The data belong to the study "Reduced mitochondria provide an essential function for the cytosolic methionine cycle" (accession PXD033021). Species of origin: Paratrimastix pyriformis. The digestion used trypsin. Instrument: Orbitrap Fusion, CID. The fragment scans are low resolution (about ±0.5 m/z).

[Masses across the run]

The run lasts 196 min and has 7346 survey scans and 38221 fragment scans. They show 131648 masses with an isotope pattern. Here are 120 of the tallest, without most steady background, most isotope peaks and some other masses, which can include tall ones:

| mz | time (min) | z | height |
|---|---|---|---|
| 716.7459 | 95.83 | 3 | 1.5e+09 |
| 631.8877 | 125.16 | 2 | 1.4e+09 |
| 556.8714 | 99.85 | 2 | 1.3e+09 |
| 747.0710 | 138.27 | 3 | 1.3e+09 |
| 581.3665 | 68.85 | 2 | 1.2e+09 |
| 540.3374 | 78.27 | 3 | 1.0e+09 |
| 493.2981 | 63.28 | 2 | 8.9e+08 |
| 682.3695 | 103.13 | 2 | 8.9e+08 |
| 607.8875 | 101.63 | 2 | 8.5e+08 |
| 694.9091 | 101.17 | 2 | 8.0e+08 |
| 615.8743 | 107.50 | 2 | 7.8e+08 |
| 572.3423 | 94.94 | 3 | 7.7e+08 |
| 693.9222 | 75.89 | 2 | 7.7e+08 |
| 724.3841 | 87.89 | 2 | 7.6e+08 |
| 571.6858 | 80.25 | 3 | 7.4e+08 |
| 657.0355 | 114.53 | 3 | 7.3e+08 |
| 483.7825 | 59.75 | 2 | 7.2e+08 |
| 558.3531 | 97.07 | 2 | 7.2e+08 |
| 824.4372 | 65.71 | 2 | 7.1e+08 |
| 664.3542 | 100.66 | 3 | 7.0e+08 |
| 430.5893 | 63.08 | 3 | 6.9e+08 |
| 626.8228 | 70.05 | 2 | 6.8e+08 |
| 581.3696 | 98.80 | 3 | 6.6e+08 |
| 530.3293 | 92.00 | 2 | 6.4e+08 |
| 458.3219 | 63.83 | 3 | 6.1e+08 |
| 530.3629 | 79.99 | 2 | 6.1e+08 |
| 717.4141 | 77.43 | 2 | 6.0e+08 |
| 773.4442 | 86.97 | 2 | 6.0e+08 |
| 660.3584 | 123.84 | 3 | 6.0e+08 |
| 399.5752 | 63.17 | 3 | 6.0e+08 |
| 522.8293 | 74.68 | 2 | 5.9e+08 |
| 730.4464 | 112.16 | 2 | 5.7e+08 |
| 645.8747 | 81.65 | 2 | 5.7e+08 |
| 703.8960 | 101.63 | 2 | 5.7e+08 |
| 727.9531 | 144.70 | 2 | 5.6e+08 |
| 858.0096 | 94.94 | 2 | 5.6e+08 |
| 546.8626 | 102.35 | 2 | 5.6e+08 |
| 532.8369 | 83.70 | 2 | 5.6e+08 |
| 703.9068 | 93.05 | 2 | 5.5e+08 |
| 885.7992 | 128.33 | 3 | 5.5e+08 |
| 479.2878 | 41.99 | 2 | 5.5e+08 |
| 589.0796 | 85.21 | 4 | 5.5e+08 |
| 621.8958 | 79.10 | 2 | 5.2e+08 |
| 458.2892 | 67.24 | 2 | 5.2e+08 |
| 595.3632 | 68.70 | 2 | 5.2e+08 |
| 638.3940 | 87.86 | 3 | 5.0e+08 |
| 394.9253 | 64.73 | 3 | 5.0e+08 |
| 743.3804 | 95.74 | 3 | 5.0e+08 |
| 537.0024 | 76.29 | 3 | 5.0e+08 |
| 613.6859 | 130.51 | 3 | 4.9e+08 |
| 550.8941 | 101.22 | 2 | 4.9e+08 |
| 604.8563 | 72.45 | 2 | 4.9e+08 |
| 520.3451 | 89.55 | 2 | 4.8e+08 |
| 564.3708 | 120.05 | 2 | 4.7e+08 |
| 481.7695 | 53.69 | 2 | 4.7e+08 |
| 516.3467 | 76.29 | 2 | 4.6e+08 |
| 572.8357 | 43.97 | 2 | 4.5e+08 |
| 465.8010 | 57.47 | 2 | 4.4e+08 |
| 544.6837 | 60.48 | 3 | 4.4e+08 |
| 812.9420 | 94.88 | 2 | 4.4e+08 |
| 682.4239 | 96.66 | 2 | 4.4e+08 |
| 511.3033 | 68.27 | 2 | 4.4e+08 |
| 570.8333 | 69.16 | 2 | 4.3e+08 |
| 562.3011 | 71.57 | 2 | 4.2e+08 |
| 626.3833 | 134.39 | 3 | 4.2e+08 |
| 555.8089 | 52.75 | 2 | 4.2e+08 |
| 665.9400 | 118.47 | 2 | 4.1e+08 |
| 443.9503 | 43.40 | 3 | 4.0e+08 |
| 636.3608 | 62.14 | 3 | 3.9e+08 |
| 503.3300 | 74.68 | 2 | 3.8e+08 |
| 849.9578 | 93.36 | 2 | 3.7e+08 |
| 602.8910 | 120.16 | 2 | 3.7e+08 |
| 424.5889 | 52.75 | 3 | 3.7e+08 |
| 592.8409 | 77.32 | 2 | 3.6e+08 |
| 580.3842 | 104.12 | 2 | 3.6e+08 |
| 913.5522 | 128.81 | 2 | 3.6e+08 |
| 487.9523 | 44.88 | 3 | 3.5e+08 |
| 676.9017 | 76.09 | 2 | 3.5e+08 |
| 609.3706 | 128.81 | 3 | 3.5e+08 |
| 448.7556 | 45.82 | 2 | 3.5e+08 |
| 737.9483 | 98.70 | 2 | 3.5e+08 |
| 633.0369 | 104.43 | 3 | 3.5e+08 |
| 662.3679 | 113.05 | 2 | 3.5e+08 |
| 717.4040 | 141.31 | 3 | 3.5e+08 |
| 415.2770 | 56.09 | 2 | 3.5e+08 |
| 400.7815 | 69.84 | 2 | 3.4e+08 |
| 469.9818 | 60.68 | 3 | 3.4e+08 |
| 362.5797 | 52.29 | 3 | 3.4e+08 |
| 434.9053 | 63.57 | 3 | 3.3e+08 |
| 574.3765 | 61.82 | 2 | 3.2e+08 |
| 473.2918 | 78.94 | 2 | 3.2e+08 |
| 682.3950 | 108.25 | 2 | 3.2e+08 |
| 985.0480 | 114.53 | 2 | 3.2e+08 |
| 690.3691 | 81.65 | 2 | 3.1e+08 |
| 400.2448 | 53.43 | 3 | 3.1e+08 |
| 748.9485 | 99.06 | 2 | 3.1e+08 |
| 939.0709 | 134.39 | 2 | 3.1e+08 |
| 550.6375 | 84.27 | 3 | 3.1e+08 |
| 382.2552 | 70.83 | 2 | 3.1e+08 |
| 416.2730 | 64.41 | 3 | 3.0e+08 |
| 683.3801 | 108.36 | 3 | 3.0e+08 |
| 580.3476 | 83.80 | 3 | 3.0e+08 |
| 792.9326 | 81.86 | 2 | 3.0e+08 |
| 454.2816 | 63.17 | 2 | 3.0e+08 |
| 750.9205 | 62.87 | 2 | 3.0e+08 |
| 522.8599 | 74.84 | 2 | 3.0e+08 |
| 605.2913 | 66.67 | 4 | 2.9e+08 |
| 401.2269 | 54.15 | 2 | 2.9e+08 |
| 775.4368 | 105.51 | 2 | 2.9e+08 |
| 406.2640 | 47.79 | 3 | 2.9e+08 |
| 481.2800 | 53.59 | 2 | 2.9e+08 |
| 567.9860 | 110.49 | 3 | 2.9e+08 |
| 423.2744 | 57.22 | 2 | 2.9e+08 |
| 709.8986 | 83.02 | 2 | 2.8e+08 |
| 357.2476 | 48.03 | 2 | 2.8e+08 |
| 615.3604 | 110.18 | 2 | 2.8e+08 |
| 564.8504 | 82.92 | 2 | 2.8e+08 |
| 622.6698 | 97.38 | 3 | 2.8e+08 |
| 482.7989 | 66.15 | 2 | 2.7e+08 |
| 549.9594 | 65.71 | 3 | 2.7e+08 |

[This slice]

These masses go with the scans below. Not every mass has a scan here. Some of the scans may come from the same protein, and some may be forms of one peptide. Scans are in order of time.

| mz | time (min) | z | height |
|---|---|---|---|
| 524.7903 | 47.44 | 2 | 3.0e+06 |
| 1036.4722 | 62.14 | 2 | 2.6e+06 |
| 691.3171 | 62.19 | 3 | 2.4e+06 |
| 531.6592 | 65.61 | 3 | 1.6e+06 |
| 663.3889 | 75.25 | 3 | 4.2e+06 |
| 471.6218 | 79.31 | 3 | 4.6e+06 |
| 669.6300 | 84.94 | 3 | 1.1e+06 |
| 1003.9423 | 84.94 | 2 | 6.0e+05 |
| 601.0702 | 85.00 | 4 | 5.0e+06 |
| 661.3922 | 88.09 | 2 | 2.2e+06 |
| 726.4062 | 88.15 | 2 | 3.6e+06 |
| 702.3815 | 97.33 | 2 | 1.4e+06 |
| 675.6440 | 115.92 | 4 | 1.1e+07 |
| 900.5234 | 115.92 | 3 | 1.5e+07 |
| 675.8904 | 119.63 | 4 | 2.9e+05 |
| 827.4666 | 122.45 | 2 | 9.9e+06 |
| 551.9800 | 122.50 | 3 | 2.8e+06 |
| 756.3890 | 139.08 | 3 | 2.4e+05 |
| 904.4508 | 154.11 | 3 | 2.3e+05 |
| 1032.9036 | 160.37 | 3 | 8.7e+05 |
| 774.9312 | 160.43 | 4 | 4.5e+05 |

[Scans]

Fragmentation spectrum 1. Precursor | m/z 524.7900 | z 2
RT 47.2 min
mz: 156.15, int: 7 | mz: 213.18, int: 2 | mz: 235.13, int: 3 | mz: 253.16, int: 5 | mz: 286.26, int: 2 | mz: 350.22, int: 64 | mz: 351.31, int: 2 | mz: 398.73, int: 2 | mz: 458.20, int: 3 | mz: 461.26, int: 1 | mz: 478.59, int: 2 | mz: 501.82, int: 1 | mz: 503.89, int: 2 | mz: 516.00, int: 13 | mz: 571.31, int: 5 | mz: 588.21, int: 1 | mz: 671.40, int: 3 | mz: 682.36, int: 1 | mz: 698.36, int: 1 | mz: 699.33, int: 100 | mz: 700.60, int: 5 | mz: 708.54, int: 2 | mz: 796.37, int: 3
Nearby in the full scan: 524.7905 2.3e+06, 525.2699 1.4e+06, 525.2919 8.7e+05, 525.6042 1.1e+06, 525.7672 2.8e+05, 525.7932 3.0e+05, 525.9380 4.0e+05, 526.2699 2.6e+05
Leading candidate: (+229.16)-NNLQPPH - 99%
Protein: Phosphoglucomutase (PAPYR_2084, A0ABQ8UQT0)
Explained peaks:
  156.15 y1
  235.13 y2-H2O
  253.16 y2
  350.22 y3
  351.31 y3 isotope
  458.20 b2
  516.00 p-H2O++
  571.31 b3
  671.40 a4
  699.33 b4
  796.37 b5

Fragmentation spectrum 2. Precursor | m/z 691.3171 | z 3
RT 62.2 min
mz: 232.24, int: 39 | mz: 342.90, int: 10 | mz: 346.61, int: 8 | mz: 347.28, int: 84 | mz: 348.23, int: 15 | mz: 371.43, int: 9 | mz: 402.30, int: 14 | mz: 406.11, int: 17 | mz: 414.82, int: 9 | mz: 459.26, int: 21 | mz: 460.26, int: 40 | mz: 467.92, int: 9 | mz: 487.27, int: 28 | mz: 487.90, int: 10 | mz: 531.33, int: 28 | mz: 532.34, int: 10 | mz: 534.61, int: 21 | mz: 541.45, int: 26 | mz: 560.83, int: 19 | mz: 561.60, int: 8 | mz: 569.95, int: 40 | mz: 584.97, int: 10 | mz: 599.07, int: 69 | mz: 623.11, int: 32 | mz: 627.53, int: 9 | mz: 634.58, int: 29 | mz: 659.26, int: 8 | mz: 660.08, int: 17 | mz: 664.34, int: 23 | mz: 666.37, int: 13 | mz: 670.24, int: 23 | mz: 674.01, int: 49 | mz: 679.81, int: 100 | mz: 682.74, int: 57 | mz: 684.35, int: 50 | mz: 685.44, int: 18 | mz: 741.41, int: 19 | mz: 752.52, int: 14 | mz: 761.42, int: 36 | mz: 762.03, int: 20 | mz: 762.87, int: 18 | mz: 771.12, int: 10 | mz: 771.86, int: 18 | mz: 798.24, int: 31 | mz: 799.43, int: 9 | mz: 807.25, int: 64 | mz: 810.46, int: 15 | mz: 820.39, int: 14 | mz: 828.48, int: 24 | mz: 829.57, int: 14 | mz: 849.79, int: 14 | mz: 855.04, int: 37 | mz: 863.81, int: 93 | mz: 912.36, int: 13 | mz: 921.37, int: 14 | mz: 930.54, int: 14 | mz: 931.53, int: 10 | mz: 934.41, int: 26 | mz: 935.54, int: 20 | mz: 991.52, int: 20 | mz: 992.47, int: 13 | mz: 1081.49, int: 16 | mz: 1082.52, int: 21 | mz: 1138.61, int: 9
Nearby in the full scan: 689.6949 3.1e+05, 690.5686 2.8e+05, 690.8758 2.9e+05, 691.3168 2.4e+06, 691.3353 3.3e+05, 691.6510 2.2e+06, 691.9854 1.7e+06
Leading candidate: (+229.16)-TAGPQGSYM(+15.99)NEC(+57.02)AIDGR - 99%
Protein: Phosphoglucomutase (PAPYR_2084, A0ABQ8UQT0)
Explained peaks:
  232.24 y2
  347.28 y3
  402.30 b2
  459.26 b3
  460.26 y4
  467.92 y8++
  487.27 b8-H2O++
  531.33 y5
  532.34 y5 isotope
  541.45 y9++
  560.83 b9-H2O++
  569.95 b9++
  623.11 y10++
  666.37 y11++ or b5-H2O
  684.35 b5
  685.44 b5 isotope
  741.41 b6
  807.25 y14++ or b13++
  810.46 b7-H2O
  820.39 y7
  828.48 b7
  829.57 b7 isotope
  863.81 b14++
  934.41 y8
  935.54 y8 isotope
  991.52 b8
  992.47 b8 isotope
  1081.49 y9
  1138.61 b9

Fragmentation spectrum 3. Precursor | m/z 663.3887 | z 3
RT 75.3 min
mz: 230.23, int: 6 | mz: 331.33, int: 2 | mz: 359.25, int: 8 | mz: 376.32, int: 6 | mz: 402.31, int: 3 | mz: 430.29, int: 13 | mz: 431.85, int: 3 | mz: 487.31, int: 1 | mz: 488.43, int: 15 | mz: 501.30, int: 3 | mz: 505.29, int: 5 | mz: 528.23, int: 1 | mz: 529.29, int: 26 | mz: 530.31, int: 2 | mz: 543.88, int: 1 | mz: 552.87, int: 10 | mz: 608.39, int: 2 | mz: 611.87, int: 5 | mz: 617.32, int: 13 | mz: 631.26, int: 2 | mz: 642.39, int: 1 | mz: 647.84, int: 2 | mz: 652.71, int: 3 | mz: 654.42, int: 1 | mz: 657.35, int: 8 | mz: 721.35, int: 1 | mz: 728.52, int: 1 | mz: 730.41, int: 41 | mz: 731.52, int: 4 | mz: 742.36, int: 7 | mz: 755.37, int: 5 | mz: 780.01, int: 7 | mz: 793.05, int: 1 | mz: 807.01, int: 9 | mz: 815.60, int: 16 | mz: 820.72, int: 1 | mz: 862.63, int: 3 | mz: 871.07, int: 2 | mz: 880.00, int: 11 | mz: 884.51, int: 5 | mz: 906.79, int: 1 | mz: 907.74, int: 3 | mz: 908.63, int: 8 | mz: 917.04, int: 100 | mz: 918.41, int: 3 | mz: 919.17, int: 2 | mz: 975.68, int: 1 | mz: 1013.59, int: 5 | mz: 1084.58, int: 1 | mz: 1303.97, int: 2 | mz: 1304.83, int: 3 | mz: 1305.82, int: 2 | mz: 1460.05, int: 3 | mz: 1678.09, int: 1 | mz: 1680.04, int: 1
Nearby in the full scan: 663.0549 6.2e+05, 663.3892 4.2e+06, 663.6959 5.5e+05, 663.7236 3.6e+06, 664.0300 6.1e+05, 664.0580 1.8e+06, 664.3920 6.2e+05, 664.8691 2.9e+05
Leading candidate: (+229.16)-EAVPEEELK(+229.16)EK(+229.16) - 99%
Protein: Trehalose synthase/amylase TreS (PAPYR_7792, A0ABQ8UC65)
Explained peaks:
  331.33 a1
  359.25 b1
  376.32 y1
  402.31 a2
  430.29 b2
  431.85 y3++
  488.43 y4++
  501.30 a3
  505.29 y2
  529.29 b3
  530.31 b3 isotope
  552.87 y5++
  617.32 y6++
  730.41 y8++
  742.36 b9++
  755.37 b5
  780.01 y9++
  815.60 y10++
  862.63 y3
  884.51 b6
  975.68 y4
  1013.59 b7
  1460.05 y8

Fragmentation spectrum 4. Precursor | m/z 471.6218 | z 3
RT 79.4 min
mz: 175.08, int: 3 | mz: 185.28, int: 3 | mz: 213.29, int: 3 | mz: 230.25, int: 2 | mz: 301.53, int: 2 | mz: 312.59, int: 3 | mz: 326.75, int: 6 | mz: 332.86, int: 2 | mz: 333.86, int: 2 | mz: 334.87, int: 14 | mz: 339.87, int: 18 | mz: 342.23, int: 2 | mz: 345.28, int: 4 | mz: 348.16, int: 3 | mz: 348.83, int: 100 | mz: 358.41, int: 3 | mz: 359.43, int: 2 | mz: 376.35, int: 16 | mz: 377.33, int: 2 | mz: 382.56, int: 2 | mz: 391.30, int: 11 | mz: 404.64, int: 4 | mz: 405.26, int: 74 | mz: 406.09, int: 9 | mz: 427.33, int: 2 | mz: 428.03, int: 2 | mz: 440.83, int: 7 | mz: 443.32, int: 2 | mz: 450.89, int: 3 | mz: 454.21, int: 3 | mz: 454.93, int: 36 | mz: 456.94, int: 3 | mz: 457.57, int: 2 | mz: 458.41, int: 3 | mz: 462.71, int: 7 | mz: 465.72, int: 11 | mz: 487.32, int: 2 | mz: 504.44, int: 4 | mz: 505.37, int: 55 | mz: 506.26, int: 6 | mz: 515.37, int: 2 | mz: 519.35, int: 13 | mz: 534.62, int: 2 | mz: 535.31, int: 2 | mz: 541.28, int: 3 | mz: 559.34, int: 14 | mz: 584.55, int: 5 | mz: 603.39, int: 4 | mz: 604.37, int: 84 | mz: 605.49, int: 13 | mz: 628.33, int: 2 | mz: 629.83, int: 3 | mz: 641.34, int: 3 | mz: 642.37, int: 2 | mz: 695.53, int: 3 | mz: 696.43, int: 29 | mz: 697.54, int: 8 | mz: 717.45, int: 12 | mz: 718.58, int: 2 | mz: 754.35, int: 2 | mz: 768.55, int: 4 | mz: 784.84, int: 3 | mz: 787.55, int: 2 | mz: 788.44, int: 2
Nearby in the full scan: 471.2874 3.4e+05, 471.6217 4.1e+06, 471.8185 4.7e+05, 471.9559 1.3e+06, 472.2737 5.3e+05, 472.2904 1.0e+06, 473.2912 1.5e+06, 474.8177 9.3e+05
Leading candidate: (+229.16)-DITHIVEK(+229.16) - 99%
Protein: P protein (PAPYR_6543, A0ABQ8UK75)
Explained peaks:
  339.87 b4-H2O++
  345.28 b1
  348.83 b4++
  376.35 y1
  377.33 y1 isotope
  405.26 b5++
  454.93 b6++
  458.41 b2
  465.72 p-H2O+++
  505.37 y2
  506.26 y2 isotope
  519.35 b7++
  559.34 b3
  604.37 y3
  605.49 y3 isotope
  696.43 b4
  697.54 b4 isotope
  717.45 y4
  718.58 y4 isotope

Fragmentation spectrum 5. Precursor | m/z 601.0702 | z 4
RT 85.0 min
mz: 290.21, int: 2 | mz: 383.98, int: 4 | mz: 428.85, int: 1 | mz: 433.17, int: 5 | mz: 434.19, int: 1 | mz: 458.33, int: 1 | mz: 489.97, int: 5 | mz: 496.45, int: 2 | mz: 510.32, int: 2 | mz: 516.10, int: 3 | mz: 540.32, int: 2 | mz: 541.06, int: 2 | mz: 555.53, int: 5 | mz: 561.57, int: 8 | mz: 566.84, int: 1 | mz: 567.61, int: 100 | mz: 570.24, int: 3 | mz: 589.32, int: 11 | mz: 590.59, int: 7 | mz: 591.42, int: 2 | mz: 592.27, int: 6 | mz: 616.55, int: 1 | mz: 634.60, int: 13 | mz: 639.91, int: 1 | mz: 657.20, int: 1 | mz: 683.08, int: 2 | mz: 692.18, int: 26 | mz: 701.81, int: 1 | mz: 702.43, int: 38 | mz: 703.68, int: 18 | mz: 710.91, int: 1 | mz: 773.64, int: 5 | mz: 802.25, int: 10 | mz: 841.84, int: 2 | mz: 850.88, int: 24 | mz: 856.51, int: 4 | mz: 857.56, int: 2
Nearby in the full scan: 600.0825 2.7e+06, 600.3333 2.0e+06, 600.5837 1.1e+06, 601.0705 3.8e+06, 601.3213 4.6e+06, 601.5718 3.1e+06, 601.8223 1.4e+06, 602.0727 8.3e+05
Leading candidate: (+229.16)-DLMLPGYDSTTPDHK(+229.16)PR - 99%
Protein: Phosphoglucomutase (PAPYR_2084, A0ABQ8UQT0)
Explained peaks:
  383.98 y4++
  489.97 y6++
  516.10 y11+++
  540.32 y7++
  561.57 y13-H2O+++ or a3
  567.61 y13+++ or b8++
  589.32 b3
  634.60 y9++
  692.18 y10++
  702.43 b4
  703.68 b11-H2O++
  773.64 y11++
  802.25 y12++
  850.88 y13++
  856.51 b6
  857.56 b6 isotope

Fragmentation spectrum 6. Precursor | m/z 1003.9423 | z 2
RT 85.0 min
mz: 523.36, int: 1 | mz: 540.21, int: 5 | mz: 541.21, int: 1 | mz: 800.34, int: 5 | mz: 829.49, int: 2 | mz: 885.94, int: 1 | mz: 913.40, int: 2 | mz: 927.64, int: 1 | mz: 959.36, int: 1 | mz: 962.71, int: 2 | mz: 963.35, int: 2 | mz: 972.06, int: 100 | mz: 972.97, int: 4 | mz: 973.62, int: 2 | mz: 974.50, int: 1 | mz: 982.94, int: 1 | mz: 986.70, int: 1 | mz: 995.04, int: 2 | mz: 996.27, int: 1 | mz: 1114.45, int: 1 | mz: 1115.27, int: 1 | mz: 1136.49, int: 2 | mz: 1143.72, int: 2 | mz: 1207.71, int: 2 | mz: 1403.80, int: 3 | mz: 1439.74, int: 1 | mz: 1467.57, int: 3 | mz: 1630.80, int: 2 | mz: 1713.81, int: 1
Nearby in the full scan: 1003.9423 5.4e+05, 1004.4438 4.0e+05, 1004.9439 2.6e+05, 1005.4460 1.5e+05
Leading candidate: (+229.16)-FYC(+57.02)EM(+15.99)C(+57.02)APYPGNPR - 90%
Protein: Phosphoglucomutase (PAPYR_2084, A0ABQ8UQT0)
Explained peaks:
  800.34 y7
  1207.71 b7

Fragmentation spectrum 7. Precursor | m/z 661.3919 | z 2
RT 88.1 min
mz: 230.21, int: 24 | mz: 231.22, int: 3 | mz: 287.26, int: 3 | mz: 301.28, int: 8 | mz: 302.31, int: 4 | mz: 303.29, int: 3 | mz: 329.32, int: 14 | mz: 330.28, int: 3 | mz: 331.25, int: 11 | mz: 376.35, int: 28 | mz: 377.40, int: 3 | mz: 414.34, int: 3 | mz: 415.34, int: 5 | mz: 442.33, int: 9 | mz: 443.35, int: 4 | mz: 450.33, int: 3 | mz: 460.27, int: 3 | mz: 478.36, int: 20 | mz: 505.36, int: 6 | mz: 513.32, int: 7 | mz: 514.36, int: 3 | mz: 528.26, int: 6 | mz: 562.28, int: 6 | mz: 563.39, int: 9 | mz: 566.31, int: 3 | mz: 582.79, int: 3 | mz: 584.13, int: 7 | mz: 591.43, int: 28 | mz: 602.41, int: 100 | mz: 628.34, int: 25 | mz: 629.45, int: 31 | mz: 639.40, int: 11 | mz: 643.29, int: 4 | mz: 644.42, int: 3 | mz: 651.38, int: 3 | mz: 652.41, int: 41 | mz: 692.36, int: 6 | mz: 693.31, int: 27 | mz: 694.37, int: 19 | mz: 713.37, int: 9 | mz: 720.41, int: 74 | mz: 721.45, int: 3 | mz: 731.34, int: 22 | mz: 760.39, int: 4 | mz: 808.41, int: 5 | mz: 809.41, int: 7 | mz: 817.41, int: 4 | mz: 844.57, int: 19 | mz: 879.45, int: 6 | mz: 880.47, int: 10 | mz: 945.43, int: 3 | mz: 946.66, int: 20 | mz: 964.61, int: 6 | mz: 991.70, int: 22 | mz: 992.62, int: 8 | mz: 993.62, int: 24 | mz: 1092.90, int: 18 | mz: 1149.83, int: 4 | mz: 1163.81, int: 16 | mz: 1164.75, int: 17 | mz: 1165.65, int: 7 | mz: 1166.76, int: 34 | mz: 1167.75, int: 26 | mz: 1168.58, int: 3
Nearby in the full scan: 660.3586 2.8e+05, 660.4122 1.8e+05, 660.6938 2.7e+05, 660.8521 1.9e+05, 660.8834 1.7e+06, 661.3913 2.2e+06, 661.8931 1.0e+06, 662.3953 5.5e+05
Leading candidate: (+229.16)-TFLEPEK(+229.16) - 99%
Protein: Phosphoglucomutase (PAPYR_2084, A0ABQ8UQT0)
Explained peaks:
  331.25 b1
  376.35 y1
  377.40 y1 isotope
  450.33 a2
  460.27 b2-H2O
  478.36 b2
  505.36 y2
  563.39 a3
  591.43 b3
  602.41 y3
  652.41 p-H2O++
  713.37 y4-H2O
  720.41 b4
  721.45 b4 isotope
  731.34 y4
  817.41 b5
  844.57 y5
  946.66 b6
  991.70 y6
  992.62 y6 isotope

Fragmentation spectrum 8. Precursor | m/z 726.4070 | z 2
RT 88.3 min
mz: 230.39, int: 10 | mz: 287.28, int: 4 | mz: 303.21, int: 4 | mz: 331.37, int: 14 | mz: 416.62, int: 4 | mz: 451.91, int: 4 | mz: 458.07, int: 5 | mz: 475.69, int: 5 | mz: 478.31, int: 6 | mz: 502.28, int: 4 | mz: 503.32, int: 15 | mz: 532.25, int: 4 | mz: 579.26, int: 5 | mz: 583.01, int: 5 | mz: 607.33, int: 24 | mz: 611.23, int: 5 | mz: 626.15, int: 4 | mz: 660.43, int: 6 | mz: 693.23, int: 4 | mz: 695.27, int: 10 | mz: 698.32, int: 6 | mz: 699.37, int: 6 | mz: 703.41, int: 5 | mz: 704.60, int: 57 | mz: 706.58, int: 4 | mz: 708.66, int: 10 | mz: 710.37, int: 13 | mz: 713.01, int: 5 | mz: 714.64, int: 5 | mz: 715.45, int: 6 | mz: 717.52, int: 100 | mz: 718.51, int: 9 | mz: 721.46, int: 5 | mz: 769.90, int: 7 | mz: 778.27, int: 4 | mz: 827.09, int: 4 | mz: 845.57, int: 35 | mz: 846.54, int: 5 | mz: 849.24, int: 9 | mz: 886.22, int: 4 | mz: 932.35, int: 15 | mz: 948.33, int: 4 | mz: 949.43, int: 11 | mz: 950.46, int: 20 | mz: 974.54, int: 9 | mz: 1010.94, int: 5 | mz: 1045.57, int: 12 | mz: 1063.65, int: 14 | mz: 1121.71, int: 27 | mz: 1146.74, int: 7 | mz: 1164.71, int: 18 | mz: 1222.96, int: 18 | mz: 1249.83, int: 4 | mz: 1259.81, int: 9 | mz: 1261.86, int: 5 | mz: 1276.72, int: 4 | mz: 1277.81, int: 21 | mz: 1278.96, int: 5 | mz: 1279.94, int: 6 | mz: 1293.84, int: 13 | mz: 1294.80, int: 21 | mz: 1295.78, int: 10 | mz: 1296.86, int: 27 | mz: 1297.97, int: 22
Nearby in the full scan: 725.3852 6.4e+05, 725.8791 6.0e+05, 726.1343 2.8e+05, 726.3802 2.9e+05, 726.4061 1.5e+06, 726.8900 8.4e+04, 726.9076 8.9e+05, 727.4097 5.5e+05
Leading candidate: (+229.16)-TFENGATITLR - 99%
Protein: Phosphoglucomutase (PAPYR_2084, A0ABQ8UQT0)
Explained peaks:
  303.21 a1
  331.37 b1
  478.31 b2
  502.28 y4
  607.33 b3
  703.41 b4-H2O
  717.52 p-H2O++
  721.46 b4
  845.57 y8
  846.54 y8 isotope
  950.46 b7
  974.54 y9
  1045.57 b8-H2O
  1063.65 b8
  1121.71 y10
  1146.74 b9-H2O
  1164.71 b9
  1249.83 a10
  1259.81 b10-H2O
  1277.81 b10
  1278.96 b10 isotope

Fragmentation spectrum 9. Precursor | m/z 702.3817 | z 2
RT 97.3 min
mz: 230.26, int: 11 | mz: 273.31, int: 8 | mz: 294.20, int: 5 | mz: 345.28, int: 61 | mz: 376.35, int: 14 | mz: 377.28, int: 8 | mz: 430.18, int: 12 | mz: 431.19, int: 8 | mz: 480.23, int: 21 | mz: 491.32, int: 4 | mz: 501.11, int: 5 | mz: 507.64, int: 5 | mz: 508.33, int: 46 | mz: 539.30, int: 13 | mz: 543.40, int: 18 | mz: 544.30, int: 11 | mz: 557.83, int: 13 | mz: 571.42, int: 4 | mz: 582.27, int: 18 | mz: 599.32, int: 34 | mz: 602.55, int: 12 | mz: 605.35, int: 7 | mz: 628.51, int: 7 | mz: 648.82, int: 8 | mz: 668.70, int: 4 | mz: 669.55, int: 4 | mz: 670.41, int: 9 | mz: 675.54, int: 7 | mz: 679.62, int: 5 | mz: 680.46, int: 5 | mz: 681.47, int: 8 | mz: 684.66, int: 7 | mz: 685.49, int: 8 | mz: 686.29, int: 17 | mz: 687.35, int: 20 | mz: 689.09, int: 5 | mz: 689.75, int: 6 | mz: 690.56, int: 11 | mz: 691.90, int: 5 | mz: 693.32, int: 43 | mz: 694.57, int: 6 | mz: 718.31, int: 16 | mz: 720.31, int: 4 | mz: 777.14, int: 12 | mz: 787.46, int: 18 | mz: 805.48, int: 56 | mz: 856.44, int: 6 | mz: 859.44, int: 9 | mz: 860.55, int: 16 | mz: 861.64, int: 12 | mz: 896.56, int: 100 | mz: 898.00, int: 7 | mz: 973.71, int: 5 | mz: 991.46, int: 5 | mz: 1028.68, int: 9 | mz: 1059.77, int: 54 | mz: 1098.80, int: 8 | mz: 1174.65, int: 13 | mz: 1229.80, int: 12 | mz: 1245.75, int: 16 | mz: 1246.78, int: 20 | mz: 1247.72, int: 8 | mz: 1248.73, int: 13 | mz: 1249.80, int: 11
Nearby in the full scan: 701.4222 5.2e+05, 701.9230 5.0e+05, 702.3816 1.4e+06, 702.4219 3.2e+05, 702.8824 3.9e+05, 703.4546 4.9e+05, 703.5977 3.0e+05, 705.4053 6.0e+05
Leading candidate: (+229.16)-DYPLSPPVMR - 90%
Protein: Ubiquitin-conjugating enzyme E2 G2 (PAPYR_1681, A0ABQ8UTW6)
Explained peaks:
  345.28 b1
  480.23 a2
  491.32 b2-NH3
  508.33 b2
  582.27 y5-NH3
  599.32 y5
  605.35 b3
  686.29 y6
  693.32 p-H2O++
  718.31 b4
  787.46 b5-H2O
  805.48 b5
  896.56 y8
  1059.77 y9
  1098.80 b8
  1229.80 b9

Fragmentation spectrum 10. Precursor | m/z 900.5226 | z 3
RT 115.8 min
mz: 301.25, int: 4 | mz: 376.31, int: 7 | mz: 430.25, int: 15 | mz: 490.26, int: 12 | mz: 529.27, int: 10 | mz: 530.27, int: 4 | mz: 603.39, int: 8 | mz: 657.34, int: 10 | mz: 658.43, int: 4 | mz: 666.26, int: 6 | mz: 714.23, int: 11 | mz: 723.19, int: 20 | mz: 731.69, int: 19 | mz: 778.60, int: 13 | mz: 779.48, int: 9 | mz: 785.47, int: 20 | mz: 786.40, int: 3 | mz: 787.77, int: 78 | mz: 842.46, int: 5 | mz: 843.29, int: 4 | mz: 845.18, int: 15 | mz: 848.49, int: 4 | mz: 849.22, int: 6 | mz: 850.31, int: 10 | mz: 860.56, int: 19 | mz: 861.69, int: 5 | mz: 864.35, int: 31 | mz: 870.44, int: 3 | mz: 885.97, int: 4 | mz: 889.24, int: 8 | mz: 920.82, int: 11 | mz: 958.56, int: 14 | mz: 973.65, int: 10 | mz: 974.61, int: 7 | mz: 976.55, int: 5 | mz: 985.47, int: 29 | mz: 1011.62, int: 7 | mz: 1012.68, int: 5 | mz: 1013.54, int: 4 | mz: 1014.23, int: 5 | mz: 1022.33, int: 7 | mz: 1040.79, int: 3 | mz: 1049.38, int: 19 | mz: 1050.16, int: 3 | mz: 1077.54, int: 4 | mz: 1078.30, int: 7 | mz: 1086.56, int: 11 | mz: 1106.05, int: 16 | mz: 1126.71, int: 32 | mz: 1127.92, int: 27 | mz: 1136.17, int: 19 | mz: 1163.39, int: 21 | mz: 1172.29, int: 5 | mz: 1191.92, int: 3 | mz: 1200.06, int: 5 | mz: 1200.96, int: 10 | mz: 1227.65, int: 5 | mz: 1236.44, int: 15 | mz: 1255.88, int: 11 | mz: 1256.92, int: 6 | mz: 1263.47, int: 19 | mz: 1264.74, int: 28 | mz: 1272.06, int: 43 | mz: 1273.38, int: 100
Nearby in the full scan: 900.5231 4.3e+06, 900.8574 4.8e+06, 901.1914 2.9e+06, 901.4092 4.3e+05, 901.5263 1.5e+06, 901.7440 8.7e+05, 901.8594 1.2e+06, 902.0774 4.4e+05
Leading candidate: (+229.16)-AEVQQLLDENK(+229.16)IEQLNK(+229.16) - 99%
Protein: Phosphoglucomutase (PAPYR_2084, A0ABQ8UQT0)
Explained peaks:
  301.25 b1
  376.31 y1
  430.25 b2
  490.26 y2
  529.27 b3
  530.27 b3 isotope
  603.39 y3
  657.34 b4
  658.43 b4 isotope
  714.23 y8-H2O++
  723.19 y8++
  778.60 y9-H2O++
  785.47 b5
  786.40 b5 isotope
  787.77 y9++
  842.46 y5-H2O
  845.18 y10++
  860.56 y5
  861.69 y5 isotope
  864.35 b11++
  920.82 b12++
  958.56 y12++
  973.65 y6
  974.61 y6 isotope
  985.47 b13++
  1011.62 b7
  1012.68 b7 isotope
  1022.33 y13++
  1049.38 b14++
  1086.56 y14++
  1106.05 b15++
  1126.71 b8

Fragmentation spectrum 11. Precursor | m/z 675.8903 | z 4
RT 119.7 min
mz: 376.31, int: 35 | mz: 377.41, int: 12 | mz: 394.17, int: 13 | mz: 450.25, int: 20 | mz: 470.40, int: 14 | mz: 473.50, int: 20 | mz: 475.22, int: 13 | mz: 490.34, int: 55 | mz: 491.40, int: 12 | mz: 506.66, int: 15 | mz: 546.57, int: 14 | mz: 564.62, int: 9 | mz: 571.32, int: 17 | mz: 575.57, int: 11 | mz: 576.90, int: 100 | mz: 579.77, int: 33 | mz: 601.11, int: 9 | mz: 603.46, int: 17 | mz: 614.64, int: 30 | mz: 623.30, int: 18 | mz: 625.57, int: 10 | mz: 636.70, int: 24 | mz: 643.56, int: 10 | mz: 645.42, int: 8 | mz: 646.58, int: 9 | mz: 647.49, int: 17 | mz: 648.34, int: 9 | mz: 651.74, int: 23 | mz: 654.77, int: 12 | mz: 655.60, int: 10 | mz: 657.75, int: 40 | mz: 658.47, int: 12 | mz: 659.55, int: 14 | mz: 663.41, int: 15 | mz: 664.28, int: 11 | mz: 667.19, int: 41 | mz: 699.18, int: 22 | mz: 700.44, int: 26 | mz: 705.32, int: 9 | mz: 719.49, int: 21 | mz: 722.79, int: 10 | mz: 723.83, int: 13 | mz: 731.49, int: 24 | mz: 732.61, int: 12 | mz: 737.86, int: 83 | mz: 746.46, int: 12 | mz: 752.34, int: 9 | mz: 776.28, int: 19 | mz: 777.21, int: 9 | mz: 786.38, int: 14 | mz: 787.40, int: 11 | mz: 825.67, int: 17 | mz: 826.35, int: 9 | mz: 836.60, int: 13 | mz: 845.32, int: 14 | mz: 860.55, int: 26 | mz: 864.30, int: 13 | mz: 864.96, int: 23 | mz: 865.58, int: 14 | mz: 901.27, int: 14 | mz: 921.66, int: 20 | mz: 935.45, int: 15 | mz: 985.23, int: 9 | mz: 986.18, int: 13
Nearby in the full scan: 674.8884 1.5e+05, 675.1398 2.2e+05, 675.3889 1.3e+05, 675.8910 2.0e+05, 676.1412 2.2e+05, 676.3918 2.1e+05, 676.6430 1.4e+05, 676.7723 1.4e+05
Compared with scan 10, the neutral mass is about 0.99 Da heavier. The peaks in common include that scan's y1, y2, y3 and y5.
Leading candidate: (+229.16)-AEVQ(+0.98)QLLDENK(+229.16)IEQLNK(+229.16) - 65%; else (+229.16)-AEVQQ(+0.98)LLDENK(+229.16)IEQLNK(+229.16) - 30%
Protein: Phosphoglucomutase (PAPYR_2084, A0ABQ8UQT0)
Explained peaks under the best match:
  376.31 y1
  377.41 y1 isotope
  490.34 y2
  491.40 y2 isotope
  564.62 b8++
  603.46 y3
  658.47 b4
  731.49 y4
  732.61 y4 isotope
  786.38 b5
  860.55 y5

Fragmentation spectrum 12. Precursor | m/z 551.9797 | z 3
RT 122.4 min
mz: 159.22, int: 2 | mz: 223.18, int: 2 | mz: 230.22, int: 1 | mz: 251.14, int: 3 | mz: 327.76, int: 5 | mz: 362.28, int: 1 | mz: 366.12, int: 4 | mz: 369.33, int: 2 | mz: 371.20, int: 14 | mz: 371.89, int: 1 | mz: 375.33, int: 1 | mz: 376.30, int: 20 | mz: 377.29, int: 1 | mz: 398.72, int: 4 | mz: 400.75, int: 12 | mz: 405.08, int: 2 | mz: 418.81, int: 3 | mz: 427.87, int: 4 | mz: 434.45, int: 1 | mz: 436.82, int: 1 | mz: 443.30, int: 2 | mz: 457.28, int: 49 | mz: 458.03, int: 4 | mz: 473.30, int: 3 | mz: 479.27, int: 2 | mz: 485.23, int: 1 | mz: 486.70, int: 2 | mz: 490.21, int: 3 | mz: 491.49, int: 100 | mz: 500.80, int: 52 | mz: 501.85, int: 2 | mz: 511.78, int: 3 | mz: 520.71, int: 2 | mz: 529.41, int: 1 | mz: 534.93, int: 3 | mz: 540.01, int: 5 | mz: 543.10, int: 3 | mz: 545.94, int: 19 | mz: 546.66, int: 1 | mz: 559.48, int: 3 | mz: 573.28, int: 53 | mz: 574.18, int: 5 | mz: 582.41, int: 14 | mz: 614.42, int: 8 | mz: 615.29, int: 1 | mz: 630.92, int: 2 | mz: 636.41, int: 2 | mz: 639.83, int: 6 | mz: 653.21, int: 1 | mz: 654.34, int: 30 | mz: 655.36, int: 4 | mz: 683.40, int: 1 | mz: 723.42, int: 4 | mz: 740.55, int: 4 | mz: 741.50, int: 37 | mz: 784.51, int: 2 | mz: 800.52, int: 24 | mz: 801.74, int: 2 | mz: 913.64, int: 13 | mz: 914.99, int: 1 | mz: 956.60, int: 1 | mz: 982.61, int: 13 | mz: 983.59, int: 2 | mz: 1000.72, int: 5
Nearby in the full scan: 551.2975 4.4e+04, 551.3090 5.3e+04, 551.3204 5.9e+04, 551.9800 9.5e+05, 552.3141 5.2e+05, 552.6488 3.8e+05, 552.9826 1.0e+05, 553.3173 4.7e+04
Leading candidate: (+229.16)-LAAEWLSYDK(+229.16) - 99%
Protein: Phosphoglucomutase (PAPYR_2084, A0ABQ8UQT0)
Explained peaks:
  327.76 y3++
  371.20 y4++
  376.30 y1
  377.29 y1 isotope
  400.75 b5++
  418.81 y5-H2O++
  427.87 y5++
  457.28 b6++
  473.30 y2-H2O
  491.49 y2
  500.80 b7++
  573.28 b8-H2O++
  582.41 b8++
  614.42 b4
  615.29 b4 isotope
  630.92 b9-H2O++
  639.83 b9++
  654.34 y3
  655.36 y3 isotope
  723.42 y4-H2O
  741.50 y4
  800.52 b5
  913.64 b6
  982.61 b7-H2O
  983.59 b7-H2O isotope
  1000.72 b7

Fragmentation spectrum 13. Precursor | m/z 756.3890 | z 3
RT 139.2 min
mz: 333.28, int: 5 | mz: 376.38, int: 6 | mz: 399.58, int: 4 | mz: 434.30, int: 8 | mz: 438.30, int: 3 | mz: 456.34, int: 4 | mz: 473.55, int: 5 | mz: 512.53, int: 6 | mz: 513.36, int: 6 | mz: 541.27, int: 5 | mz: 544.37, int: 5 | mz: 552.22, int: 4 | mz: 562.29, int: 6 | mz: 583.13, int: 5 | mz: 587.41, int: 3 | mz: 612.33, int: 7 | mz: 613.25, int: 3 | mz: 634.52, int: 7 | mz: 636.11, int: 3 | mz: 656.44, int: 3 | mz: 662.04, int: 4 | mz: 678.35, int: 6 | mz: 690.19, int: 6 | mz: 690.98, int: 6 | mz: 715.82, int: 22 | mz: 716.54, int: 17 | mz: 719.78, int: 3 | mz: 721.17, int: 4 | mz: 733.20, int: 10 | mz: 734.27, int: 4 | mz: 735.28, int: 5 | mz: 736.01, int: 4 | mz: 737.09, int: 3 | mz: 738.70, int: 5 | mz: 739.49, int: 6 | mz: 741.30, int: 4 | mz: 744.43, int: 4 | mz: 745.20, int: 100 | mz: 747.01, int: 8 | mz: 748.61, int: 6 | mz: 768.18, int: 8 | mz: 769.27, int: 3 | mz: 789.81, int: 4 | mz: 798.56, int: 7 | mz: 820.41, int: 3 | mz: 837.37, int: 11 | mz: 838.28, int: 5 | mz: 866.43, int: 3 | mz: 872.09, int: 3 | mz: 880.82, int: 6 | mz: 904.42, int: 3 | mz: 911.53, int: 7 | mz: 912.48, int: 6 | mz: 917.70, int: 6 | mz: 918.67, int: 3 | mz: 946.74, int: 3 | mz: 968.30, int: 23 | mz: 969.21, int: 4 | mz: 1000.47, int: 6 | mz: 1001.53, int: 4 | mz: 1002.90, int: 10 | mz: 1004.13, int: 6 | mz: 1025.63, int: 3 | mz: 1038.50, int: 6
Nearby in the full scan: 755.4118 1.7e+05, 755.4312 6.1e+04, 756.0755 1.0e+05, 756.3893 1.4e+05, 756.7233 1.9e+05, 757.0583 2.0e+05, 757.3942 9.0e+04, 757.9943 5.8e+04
Leading candidate: (+229.16)-DPVAEGLLDQYFQQTSAR - 99%
Protein: Phosphoglucomutase (PAPYR_2084, A0ABQ8UQT0)
Explained peaks:
  434.30 y4
  513.36 a3
  541.27 b3
  562.29 y5
  612.33 b4
  715.82 b11++
  741.30 b5
  837.37 y7
  838.28 y7 isotope
  911.53 b7
  968.30 b15++
  1000.47 y8
  1001.53 y8 isotope
  1002.90 b16-H2O++ or b16-NH3++

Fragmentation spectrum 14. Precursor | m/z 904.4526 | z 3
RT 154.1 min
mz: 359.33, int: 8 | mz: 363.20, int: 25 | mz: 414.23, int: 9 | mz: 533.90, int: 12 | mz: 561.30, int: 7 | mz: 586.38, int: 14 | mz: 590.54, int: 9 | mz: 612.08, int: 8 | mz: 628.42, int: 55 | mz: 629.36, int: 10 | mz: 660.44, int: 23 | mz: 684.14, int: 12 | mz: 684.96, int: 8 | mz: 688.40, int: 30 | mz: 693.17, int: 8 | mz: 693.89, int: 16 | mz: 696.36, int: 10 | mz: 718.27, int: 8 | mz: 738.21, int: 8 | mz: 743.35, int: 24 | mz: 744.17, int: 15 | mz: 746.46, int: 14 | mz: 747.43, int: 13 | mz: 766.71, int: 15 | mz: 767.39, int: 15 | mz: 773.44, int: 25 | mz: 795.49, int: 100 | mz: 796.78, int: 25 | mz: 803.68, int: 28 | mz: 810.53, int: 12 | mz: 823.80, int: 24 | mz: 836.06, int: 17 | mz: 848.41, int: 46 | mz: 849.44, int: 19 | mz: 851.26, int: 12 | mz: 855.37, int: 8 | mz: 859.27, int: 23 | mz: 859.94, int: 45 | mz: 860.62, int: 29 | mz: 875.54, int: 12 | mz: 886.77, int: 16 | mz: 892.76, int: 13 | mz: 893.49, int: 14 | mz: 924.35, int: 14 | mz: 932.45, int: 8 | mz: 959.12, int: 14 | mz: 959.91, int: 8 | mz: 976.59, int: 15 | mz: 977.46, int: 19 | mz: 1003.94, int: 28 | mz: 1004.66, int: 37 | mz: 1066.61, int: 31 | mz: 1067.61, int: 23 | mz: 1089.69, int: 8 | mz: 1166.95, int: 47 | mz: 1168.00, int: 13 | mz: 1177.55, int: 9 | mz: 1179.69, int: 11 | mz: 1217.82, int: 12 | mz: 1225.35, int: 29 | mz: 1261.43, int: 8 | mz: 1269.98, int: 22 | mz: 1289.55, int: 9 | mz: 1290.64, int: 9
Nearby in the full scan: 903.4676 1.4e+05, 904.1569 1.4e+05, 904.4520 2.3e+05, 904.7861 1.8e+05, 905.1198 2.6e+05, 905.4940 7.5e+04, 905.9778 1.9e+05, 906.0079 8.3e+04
Leading candidate: (+229.16)-YGVFVPQN(+0.98)SYFLC(+57.02)YDPATIAR - 50%; else (+229.16)-YGVFVPQ(+0.98)NSYFLC(+57.02)YDPATIAR - 30%
Protein: Phosphoglucomutase (PAPYR_2084, A0ABQ8UQT0), if the peptide is right
Explained peaks under the best match:
  359.33 y3
  533.90 y9++
  590.54 y10++
  628.42 y6
  629.36 y6 isotope
  696.36 b4
  743.35 y7
  744.17 y7 isotope
  795.49 b5
  823.80 b12++
  959.12 y16++
  1066.61 y9
  1067.61 y9 isotope
  1177.55 b18++
  1179.69 y10

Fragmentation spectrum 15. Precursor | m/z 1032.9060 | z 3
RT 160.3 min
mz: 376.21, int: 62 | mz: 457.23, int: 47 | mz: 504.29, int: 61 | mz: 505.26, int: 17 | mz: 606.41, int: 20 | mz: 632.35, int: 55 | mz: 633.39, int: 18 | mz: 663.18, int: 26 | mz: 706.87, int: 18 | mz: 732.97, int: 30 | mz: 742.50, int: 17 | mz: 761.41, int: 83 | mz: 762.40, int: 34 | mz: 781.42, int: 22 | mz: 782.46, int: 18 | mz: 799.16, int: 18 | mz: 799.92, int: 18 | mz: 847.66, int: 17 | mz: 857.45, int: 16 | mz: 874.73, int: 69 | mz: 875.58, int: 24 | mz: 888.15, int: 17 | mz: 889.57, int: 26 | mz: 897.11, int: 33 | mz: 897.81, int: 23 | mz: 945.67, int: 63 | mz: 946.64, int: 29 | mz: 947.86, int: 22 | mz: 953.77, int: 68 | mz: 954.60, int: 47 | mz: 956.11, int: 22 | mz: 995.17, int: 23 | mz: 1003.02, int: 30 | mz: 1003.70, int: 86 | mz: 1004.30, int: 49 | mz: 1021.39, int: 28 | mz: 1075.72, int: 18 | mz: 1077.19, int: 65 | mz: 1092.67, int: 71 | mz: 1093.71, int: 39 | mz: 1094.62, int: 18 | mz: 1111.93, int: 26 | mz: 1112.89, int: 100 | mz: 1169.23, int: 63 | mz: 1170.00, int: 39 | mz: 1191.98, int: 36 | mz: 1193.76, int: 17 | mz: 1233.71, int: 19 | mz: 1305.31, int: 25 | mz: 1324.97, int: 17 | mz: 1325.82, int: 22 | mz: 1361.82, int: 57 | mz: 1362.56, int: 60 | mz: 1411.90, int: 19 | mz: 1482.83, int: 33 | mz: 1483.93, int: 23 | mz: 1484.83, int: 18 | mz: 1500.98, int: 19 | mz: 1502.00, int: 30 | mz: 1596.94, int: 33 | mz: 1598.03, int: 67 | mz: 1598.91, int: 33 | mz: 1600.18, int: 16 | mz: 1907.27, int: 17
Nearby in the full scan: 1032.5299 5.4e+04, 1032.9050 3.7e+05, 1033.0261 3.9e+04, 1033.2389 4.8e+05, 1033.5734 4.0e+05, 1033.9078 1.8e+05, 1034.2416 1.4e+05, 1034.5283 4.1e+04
Leading candidate: (+229.16)-QVPNLAEDDLSANPVIVFAIEQQK(+229.16) - 99%
Protein: P protein (PAPYR_6543, A0ABQ8UK75)
Explained peaks:
  376.21 y1
  457.23 b2
  504.29 y2
  505.26 y2 isotope
  606.41 b9++
  632.35 y3
  633.39 y3 isotope
  663.18 b10++
  732.97 b12-H2O++
  761.41 y4
  762.40 y4 isotope
  781.42 b5
  799.16 b13++ or y12-H2O++
  847.66 b14++
  857.45 y5-NH3
  874.73 y5
  875.58 y5 isotope
  888.15 b15-H2O++
  897.11 b15++
  945.67 y6
  946.64 y6 isotope
  953.77 b16++
  1003.02 b17++
  1075.72 y7-NH3
  1092.67 y7
  1093.71 y7 isotope
  1191.98 y8
  1193.76 b9-H2O
  1324.97 b10
  1411.90 b11
  1482.83 b12
  1483.93 b12 isotope
  1500.98 y11
  1596.94 b13

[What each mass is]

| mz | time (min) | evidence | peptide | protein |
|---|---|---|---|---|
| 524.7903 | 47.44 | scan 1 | (+229.16)-NNLQPPH | Phosphoglucomutase (A0ABQ8UQT0) |
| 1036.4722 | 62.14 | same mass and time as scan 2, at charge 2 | (+229.16)-TAGPQGSYM(+15.99)NEC(+57.02)AIDGR | Phosphoglucomutase (A0ABQ8UQT0) |
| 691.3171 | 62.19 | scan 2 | (+229.16)-TAGPQGSYM(+15.99)NEC(+57.02)AIDGR | Phosphoglucomutase (A0ABQ8UQT0) |
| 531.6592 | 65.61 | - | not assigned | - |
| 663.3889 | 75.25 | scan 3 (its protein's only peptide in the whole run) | (+229.16)-EAVPEEELK(+229.16)EK(+229.16) | Trehalose synthase/amylase TreS (A0ABQ8UC65) (rests on one peptide) |
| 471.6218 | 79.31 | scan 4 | (+229.16)-DITHIVEK(+229.16) | P protein (A0ABQ8UK75) |
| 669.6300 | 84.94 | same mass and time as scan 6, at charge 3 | (+229.16)-FYC(+57.02)EM(+15.99)C(+57.02)APYPGNPR | Phosphoglucomutase (A0ABQ8UQT0) |
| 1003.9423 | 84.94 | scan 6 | (+229.16)-FYC(+57.02)EM(+15.99)C(+57.02)APYPGNPR | Phosphoglucomutase (A0ABQ8UQT0) |
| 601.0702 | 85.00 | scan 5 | (+229.16)-DLMLPGYDSTTPDHK(+229.16)PR | Phosphoglucomutase (A0ABQ8UQT0) |
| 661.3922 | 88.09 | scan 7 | (+229.16)-TFLEPEK(+229.16) | Phosphoglucomutase (A0ABQ8UQT0) |
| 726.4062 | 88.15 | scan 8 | (+229.16)-TFENGATITLR | Phosphoglucomutase (A0ABQ8UQT0) |
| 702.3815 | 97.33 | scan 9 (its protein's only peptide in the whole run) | (+229.16)-DYPLSPPVMR | Ubiquitin-conjugating enzyme E2 G2 (A0ABQ8UTW6) (rests on one peptide) |
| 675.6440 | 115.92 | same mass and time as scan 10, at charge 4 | (+229.16)-AEVQQLLDENK(+229.16)IEQLNK(+229.16) | Phosphoglucomutase (A0ABQ8UQT0) |
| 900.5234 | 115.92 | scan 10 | (+229.16)-AEVQQLLDENK(+229.16)IEQLNK(+229.16) | Phosphoglucomutase (A0ABQ8UQT0) |
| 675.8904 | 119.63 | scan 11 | (+229.16)-AEVQ(+0.98)QLLDENK(+229.16)IEQLNK(+229.16) (site uncertain) | Phosphoglucomutase (A0ABQ8UQT0) |
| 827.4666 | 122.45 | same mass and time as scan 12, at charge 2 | (+229.16)-LAAEWLSYDK(+229.16) | Phosphoglucomutase (A0ABQ8UQT0) |
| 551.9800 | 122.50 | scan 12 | (+229.16)-LAAEWLSYDK(+229.16) | Phosphoglucomutase (A0ABQ8UQT0) |
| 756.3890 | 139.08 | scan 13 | (+229.16)-DPVAEGLLDQYFQQTSAR | Phosphoglucomutase (A0ABQ8UQT0) |
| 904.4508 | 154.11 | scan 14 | (+229.16)-YGVFVPQN(+0.98)SYFLC(+57.02)YDPATIAR (uncertain) | Phosphoglucomutase (A0ABQ8UQT0), if the peptide is right |
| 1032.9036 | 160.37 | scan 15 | (+229.16)-QVPNLAEDDLSANPVIVFAIEQQK(+229.16) | P protein (A0ABQ8UK75) |
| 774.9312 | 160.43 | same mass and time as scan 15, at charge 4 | (+229.16)-QVPNLAEDDLSANPVIVFAIEQQK(+229.16) | P protein (A0ABQ8UK75) |

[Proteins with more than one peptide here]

- Scans 1, 2, 5, 6, 7, 8, 10, 11, 12 and 13: 9 peptides of Phosphoglucomutase (PAPYR_2084, A0ABQ8UQT0). These scans cover residues 10-19, 25-41, 205-222, 484-500, 509-525, 538-548, 558-571 and 584-597 of its 597 residues. Scan 14 may belong here too.
- Scans 4 and 15: 2 peptides of P protein (PAPYR_6543, A0ABQ8UK75). These scans cover residues 58-81 and 511-518 of its 681 residues.